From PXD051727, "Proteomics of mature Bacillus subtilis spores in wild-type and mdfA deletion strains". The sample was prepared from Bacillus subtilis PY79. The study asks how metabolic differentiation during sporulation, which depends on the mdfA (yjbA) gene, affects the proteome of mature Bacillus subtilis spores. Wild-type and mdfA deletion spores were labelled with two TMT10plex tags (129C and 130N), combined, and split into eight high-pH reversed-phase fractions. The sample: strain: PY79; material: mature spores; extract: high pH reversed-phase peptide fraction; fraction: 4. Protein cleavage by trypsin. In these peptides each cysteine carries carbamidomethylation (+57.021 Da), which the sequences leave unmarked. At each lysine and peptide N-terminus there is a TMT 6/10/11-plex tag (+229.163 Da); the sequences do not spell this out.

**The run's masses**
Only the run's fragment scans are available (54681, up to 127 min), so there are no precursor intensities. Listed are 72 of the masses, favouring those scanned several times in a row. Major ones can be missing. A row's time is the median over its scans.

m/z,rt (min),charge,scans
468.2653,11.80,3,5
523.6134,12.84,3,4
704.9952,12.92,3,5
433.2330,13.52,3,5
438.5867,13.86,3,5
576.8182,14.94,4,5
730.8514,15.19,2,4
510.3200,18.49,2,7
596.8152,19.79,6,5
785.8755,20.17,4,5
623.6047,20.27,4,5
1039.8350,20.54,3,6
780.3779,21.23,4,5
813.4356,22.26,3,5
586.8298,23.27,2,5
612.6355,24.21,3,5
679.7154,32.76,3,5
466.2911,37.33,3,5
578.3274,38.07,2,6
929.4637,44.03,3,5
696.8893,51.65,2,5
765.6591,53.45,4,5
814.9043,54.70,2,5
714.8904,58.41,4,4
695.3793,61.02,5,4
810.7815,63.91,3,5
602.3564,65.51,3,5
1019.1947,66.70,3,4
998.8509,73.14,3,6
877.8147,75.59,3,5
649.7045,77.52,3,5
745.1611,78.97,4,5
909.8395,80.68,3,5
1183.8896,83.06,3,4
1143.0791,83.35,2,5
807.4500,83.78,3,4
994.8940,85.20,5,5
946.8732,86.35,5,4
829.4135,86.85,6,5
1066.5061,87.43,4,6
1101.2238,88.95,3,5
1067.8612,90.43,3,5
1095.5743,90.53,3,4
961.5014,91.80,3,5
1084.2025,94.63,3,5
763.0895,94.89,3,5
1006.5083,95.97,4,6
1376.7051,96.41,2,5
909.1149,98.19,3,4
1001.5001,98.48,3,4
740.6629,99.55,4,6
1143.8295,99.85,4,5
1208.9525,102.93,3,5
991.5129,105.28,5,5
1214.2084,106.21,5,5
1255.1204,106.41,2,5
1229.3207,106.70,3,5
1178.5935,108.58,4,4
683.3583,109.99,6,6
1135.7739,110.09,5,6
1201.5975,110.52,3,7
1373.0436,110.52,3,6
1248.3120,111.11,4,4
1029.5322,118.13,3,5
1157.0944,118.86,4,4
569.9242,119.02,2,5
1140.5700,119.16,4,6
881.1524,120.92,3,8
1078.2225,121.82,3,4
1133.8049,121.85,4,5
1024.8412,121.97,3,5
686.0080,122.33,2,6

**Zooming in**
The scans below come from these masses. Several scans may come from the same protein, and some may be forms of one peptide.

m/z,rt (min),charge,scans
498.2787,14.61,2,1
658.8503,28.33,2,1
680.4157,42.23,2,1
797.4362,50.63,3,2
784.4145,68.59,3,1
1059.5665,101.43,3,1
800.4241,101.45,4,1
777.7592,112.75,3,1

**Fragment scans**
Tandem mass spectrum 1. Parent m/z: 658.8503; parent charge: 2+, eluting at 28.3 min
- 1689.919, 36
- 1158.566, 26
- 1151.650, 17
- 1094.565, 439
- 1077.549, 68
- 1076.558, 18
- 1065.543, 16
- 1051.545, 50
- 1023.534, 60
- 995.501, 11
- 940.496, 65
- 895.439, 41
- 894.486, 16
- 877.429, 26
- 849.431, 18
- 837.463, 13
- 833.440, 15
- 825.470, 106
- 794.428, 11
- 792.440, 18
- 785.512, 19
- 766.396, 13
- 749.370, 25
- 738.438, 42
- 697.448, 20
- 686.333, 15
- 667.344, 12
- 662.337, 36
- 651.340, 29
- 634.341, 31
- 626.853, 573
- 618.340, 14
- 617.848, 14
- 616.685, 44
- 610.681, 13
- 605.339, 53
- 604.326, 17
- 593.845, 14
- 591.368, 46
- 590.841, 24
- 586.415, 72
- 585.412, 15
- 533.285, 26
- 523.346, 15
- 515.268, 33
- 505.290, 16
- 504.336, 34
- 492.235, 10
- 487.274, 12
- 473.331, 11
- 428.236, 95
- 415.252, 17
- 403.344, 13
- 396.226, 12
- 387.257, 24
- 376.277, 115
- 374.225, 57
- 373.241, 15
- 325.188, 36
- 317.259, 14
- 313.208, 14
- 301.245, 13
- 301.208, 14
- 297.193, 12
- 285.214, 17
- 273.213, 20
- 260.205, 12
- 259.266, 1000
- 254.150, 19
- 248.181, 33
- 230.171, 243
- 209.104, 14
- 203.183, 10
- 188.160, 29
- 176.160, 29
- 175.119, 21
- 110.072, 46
Candidate sequences:
#1 M(+15.99)DSFSQK, 90%
Source protein: Aminopeptidase AmpS (ampS, P39762)
Peaks accounted for:
230.17	intact tag
376.28	y1
428.24	b2-CH4SO
492.24	b2
504.34	y2
515.27	b3-CH4SO
591.37	y3
626.85	p-CH4SO++
662.34	b4-CH4SO
738.44	y4
749.37	b5-CH4SO
825.47	y5
877.43	b6-CH4SO
940.50	y6

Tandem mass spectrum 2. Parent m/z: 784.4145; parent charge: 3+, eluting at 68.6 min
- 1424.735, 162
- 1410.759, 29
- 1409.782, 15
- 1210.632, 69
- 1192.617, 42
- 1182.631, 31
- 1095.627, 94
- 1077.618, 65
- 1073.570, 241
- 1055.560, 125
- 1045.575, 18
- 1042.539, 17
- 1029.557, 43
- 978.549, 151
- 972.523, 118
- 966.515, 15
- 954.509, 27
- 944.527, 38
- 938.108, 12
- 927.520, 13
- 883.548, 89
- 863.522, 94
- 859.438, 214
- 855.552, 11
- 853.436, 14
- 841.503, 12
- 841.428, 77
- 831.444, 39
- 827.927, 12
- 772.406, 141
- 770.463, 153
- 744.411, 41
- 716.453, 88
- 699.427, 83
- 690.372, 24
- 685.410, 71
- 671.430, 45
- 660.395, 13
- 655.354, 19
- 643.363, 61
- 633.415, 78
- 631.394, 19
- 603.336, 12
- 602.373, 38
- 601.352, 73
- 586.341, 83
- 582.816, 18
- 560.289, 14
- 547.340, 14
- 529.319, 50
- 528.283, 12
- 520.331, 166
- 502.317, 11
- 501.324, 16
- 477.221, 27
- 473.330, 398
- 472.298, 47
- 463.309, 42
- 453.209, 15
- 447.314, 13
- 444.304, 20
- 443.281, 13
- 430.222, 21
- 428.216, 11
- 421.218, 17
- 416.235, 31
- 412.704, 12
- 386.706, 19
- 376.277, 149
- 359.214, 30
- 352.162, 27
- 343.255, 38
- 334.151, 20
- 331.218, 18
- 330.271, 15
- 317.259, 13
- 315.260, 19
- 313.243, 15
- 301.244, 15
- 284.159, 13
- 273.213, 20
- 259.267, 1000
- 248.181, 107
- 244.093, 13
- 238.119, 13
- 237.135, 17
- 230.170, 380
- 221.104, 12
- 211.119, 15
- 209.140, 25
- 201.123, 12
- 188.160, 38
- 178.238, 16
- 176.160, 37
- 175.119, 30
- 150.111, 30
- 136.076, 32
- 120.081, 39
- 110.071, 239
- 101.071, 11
Candidate sequences:
#1 EGLNESITHVDFM(+15.99)IGSK, 99%
Source protein: Aminopeptidase AmpS (ampS, P39762)
Peaks accounted for:
110.07	imm. H
120.08	imm. F
230.17	intact tag
331.22	a1
352.16	int(HVD)
359.21	b1
376.28	y1
416.24	b2
453.21	int(THVD)
463.31	y2
501.32	a3
502.32	y3-H2O
520.33	y3
529.32	b3
633.42	y4
643.36	b4
655.35	b10++
690.37	y10++
716.45	y5-CH4SO
744.41	a5
772.41	b5
831.44	a6
841.43	b6-H2O
859.44	b6
863.52	y6-CH4SO
927.52	y6
944.53	a7
954.51	b7-H2O
972.52	b7
978.55	y7-CH4SO
1042.54	y7
1045.58	a8
1055.56	b8-H2O
1073.57	b8
1077.62	y8-CH4SO
1182.63	a9
1192.62	b9-H2O
1210.63	b9
1424.74	b11

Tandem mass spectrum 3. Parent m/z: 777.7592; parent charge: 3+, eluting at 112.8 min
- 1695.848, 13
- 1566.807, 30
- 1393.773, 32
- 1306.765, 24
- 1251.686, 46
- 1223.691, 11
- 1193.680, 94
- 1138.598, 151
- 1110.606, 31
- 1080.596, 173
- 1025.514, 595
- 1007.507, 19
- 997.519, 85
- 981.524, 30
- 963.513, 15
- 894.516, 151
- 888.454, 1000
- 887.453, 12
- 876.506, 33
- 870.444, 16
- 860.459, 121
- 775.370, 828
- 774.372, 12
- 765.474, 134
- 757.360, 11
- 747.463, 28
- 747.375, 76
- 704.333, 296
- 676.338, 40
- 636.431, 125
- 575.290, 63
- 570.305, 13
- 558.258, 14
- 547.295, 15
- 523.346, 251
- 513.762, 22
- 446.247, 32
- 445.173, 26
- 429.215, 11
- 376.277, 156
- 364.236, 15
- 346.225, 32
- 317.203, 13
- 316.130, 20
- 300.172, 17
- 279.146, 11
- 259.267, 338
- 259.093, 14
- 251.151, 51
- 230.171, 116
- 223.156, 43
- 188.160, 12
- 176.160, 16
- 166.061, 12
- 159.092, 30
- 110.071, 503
Candidate sequences:
#1 SEEEAIHLLWEEIFK, 99%
Source protein: Aminopeptidase AmpS (ampS, P39762)
Peaks accounted for:
110.07	imm. H
159.09	imm. W
223.16	int(IH-CO)
230.17	intact tag
251.15	int(IH)
259.09	int(EE)
300.17	int(LW)
316.13	int(WE)
317.20	b1
364.24	int(IHL)
376.28	y1
429.22	int(LWE)
445.17	int(WEE)
446.25	b2
523.35	y2
547.30	a3
558.26	int(LWEE)
575.29	b3
636.43	y3
676.34	a4
704.33	b4
747.38	a5
747.46	y4-H2O
757.36	b5-H2O
765.47	y4
775.37	b5
860.46	a6
870.44	b6-H2O
876.51	y5-H2O
888.45	b6
894.52	y5
997.52	a7
1007.51	b7-H2O
1025.51	b7
1080.60	y6
1110.61	a8
1138.60	b8
1193.68	y7
1223.69	a9
1251.69	b9
1306.77	y8
1566.81	b11
1695.85	b12

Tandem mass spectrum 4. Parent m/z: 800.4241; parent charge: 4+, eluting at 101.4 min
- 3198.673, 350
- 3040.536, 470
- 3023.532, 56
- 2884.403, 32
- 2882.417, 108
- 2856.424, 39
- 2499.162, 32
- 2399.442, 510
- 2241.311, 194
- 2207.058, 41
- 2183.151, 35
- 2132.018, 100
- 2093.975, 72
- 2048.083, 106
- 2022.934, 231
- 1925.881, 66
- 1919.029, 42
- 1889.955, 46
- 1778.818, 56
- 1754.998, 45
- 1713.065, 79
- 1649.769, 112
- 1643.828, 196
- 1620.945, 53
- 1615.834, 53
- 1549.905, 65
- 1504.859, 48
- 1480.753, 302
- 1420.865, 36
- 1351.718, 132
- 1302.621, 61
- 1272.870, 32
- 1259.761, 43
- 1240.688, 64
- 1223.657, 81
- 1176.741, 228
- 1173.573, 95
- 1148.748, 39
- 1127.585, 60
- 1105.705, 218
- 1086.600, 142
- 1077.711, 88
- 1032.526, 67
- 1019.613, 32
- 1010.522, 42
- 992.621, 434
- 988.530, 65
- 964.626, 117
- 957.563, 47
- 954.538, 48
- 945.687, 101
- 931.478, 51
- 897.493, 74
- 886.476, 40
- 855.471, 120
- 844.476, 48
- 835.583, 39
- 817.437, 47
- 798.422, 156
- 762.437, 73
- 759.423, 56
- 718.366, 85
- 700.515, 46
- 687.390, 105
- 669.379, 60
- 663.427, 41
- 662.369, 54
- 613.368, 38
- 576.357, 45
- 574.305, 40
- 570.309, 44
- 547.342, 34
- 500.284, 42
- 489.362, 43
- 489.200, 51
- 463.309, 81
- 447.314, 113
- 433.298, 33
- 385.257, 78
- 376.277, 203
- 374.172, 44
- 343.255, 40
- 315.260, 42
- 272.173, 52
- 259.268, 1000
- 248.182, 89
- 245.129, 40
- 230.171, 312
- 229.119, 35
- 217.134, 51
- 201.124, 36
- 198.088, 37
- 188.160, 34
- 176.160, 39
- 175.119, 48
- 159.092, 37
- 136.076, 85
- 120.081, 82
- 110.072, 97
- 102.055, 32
Candidate sequences:
#1 LKYELAPFEAFEEYPEWEAK with a sodium ion in place of a proton (+21.982 Da); the site is not settled, 90%
Source protein: Aminopeptidase AmpS (ampS, P39762)
Peaks accounted for:
102.06	imm. E
120.08	imm. F
136.08	imm. Y
159.09	imm. W
230.17	intact tag
315.26	a1
343.26	b1
374.17	int(PFE)
376.28	y1
447.31	y2
576.36	y3
700.52	b2
762.44	y4
835.58	a3
964.63	a4
988.53	y6
992.62	b4
1077.71	a5
1105.71	b5
1148.75	a6
1176.74	b6
1302.62	y8
1420.87	b8
1549.91	b9
1620.95	b10
1649.77	y11
1778.82	y12
1925.88	y13
2022.93	y14
2048.08	b13
2093.98	y15
2207.06	y16
2499.16	y18
2856.42	y19
3198.67	p

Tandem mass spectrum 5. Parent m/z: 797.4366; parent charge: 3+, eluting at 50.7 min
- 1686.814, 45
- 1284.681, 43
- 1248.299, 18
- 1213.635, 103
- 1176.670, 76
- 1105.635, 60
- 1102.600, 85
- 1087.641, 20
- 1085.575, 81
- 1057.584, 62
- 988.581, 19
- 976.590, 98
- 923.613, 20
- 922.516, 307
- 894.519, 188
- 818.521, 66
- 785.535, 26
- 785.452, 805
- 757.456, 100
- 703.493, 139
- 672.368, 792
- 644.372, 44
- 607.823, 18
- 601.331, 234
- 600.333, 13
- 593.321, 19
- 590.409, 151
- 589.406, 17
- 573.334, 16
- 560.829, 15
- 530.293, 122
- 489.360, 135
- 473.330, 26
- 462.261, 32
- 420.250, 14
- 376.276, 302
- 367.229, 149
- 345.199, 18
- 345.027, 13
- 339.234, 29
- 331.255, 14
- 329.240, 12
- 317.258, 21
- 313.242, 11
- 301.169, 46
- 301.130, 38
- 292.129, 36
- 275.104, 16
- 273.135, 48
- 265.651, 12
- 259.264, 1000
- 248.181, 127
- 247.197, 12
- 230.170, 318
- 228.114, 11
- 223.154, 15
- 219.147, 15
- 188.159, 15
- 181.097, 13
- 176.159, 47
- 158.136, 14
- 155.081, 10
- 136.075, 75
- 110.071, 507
Candidate sequences:
#1 HYAALHYQAEGTDLTIK at M+1, 99%
Source protein: Aminopeptidase AmpS (ampS, P39762)
Peaks accounted for:
110.07	imm. H
136.08	imm. Y
230.17	intact tag
265.65	b2++
273.14	int(HY-CO)
292.13	int(YQ)
301.13	int(HY)
301.17	b3++
339.23	a1
367.23	b1
376.28	y1
489.36	y2
530.29	b2
573.33	a3
590.41	y3
601.33	b3
644.37	a4
672.37	b4
703.49	y4
757.46	a5
785.45	b5
818.52	y5
894.52	a6
922.52	b6
976.59	y7
1057.58	a7
1085.58	b7
1105.64	y8
1176.67	y9
1213.64	b8
1284.68	b9
1686.81	b13

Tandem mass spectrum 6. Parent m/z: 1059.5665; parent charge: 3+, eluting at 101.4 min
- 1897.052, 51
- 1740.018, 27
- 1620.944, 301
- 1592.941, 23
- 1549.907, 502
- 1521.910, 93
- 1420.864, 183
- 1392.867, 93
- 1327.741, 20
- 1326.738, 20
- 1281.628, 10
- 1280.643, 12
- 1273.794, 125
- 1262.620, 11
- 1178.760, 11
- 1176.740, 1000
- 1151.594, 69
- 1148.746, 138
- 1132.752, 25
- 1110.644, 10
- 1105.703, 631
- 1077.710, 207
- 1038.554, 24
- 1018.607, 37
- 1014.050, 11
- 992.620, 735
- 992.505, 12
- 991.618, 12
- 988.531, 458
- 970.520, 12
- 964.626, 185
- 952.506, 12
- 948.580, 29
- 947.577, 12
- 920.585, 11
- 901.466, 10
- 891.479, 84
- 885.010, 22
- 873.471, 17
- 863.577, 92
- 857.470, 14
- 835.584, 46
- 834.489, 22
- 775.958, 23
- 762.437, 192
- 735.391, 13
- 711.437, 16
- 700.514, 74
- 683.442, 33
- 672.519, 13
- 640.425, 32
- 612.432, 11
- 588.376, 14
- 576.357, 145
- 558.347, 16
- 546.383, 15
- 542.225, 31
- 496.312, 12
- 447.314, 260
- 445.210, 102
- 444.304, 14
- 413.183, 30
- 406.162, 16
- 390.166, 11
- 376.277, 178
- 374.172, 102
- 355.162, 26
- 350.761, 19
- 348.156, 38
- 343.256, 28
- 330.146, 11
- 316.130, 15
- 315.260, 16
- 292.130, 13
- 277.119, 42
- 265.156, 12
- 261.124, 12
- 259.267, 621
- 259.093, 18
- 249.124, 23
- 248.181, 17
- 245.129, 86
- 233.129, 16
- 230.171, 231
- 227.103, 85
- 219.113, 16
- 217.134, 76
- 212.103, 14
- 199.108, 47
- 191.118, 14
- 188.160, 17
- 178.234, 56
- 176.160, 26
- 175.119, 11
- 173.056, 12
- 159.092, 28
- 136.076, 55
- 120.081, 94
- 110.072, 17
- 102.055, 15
Relative to scan 4, the neutral mass is about 21.99 Da lighter. The peaks in common include that scan's b8, b9, b10, y1, y2, y3, y4 and y6. Shifted by that mass: that scan's y8 to 1280.64.
Candidate sequences:
#1 LKYELAPFEAFEEYPEWEAK, 99%
Source protein: Aminopeptidase AmpS (ampS, P39762)
Peaks accounted for:
102.06	imm. E
120.08	imm. F
136.08	imm. Y
159.09	imm. W
191.12	int(AF-CO)
199.11	int(PE-CO)
217.13	int(PF-CO)
219.11	int(AF)
227.10	int(PE)
230.17	intact tag
233.13	int(YP-CO)
245.13	int(PF)
249.12	int(FE-CO)
259.09	int(EE)
261.12	int(YP)
277.12	int(FE)
315.26	a1
316.13	int(EW)
330.15	int(FEA-H2O)
343.26	b1
348.16	int(FEA)
350.76	b2++
374.17	int(PFE)
376.28	y1
390.17	int(EYP)
406.16	int(FEE)
413.18	int(PEW)
445.21	int(APFE)
447.31	y2
542.23	int(PEWE)
558.35	y3-H2O
576.36	y3
672.52	a2
700.51	b2
762.44	y4
835.58	a3
863.58	b3
873.47	y5-H2O
891.48	y5
964.63	a4
970.52	y6-H2O
988.53	y6
992.62	b4
1077.71	a5
1105.70	b5
1148.75	a6
1151.59	y7
1176.74	b6
1262.62	y8-H2O
1273.79	b7
1280.64	y8
1392.87	a8
1420.86	b8
1521.91	a9
1549.91	b9
1592.94	a10
1620.94	b10
1897.05	b12

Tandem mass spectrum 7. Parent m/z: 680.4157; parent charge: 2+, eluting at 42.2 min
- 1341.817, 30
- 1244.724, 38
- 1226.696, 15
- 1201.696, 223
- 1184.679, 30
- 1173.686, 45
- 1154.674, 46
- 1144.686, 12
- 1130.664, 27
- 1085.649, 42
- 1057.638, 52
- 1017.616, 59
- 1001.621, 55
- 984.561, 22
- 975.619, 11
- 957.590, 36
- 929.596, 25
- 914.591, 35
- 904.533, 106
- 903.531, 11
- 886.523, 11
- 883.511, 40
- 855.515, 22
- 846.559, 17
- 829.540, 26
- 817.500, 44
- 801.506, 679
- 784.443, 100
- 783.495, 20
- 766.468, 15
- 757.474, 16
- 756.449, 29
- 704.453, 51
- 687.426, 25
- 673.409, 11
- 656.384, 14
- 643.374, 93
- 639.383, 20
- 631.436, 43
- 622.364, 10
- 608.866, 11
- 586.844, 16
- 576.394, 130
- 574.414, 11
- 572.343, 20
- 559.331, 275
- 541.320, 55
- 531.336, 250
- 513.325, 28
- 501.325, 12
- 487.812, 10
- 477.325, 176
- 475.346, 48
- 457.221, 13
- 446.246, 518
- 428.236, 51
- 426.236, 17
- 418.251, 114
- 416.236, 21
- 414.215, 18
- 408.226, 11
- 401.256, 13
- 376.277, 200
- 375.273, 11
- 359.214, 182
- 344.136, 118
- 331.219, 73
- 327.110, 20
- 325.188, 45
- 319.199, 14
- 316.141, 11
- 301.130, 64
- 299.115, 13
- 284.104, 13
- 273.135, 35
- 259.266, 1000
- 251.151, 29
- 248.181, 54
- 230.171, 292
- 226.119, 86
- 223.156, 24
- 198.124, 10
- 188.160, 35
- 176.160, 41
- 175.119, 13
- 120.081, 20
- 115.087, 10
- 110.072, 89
Candidate sequences:
#1 ESIPQVTK, 99%
Source protein: Uncharacterized membrane protein YcsG (ycsG, P42964)
Peaks accounted for:
198.12	int(PQ-CO)
226.12	int(PQ)
230.17	intact tag
325.19	int(PQV)
331.22	a1
359.21	b1
376.28	y1
401.26	y5++
418.25	a2
426.24	int(SIPQ)
428.24	b2-H2O
446.25	b2
477.33	y2
531.34	a3
541.32	b3-H2O
559.33	b3
576.39	y3
656.38	b4
687.43	y4-NH3
704.45	y4
756.45	a5
783.50	y5-H2O
784.44	b5
801.51	y5
855.52	a6
883.51	b6
914.59	y6
984.56	b7
1001.62	y7

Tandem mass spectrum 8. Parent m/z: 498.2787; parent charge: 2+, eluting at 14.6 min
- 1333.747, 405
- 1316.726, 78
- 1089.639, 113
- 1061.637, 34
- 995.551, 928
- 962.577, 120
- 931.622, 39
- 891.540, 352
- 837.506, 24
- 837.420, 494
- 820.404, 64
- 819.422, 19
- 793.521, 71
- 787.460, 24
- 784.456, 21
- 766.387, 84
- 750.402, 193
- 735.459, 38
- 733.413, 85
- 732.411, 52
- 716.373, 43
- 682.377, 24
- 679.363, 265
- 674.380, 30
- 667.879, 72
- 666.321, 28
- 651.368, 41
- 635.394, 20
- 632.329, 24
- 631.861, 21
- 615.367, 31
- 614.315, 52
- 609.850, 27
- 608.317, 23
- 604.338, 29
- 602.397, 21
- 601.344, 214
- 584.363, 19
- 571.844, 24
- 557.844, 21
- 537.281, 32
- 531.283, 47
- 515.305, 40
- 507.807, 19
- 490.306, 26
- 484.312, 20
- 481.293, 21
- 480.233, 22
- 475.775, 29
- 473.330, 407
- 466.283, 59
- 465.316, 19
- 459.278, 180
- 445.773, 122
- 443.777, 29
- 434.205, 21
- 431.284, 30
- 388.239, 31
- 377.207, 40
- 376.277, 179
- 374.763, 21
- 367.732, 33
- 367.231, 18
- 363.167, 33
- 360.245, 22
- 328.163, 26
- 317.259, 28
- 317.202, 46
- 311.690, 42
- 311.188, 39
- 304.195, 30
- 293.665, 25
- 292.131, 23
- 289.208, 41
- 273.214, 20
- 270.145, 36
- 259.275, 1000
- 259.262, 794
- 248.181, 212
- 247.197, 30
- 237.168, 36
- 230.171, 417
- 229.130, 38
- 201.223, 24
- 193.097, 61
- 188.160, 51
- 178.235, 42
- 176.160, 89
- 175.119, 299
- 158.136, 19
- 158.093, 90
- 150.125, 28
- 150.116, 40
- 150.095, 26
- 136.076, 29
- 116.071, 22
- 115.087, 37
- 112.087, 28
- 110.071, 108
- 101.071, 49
Candidate sequences:
#1 SAFSGAAR, 60%
#2 other, 40%
Source protein: Pulcherriminic acid synthase (cypX, O34926), if the peptide is right
Peaks accounted for:
112.09	imm. R-NH3
158.09	y1-NH3
175.12	y1
229.13	y2-NH3
230.17	intact tag
289.21	a1
317.20	b1
360.25	a2
388.24	b2
608.32	y6
651.37	a5
679.36	b5
750.40	b6
995.55	p

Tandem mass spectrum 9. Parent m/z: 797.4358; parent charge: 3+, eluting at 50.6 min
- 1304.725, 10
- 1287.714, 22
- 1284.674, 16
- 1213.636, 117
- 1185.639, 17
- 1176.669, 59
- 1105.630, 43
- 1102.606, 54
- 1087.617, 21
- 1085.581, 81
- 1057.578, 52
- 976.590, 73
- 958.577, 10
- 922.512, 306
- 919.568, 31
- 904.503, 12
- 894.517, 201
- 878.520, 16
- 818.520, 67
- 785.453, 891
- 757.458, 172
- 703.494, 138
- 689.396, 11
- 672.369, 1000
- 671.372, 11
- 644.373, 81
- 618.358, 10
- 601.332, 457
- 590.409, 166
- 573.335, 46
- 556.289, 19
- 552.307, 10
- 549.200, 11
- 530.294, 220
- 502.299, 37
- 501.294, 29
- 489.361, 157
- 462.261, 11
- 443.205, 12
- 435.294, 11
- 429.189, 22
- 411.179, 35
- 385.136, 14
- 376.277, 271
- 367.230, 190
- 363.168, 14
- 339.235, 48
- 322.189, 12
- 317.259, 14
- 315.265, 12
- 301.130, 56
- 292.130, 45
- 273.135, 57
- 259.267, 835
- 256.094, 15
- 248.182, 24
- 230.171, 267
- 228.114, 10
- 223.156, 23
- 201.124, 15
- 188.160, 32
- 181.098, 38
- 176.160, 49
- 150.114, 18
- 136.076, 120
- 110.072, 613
Candidate sequences:
#1 HYAALHYQAEGTDLTIK at M+1, 99%
Source protein: Aminopeptidase AmpS (ampS, P39762)
Peaks accounted for:
110.07	imm. H
136.08	imm. Y
230.17	intact tag
273.14	int(HY-CO)
292.13	int(YQ)
301.13	int(HY)
322.19	int(ALH)
339.24	a1
363.17	int(YQA)
367.23	b1
376.28	y1
429.19	int(HYQ)
489.36	y2
502.30	a2
530.29	b2
573.34	a3
590.41	y3
601.33	b3
644.37	a4
672.37	b4
703.49	y4
757.46	a5
785.45	b5
818.52	y5
894.52	a6
904.50	b6-H2O
919.57	y6
922.51	b6
958.58	y7-H2O
976.59	y7
1057.58	a7
1085.58	b7
1087.62	y8-H2O
1105.63	y8
1176.67	y9
1185.64	a8
1213.64	b8
1284.67	b9
1287.71	y10-NH3
1304.73	y10

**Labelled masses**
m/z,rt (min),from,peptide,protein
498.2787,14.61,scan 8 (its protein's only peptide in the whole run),SAFSGAAR (uncertain),"cypX, if the peptide is right (rests on one peptide)"
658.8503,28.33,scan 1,M(+15.99)DSFSQK,ampS
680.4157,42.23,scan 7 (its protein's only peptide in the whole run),ESIPQVTK,ycsG (rests on one peptide)
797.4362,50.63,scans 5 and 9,HYAALHYQAEGTDLTIK at M+1,ampS
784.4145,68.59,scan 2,EGLNESITHVDFM(+15.99)IGSK,ampS
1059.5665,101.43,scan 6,LKYELAPFEAFEEYPEWEAK,ampS
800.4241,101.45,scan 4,"LKYELAPFEAFEEYPEWEAK, carrying a sodium ion in place of a proton (+21.982 Da) at an undetermined site",ampS
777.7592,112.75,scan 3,SEEEAIHLLWEEIFK,ampS

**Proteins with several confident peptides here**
- Scans 1, 2, 3, 4, 5, 6 and 9: 5 peptides of Aminopeptidase AmpS (ampS, P39762). These scans cover residues 1-7, 67-86, 161-175, 206-222 and 370-386 of its 410 residues.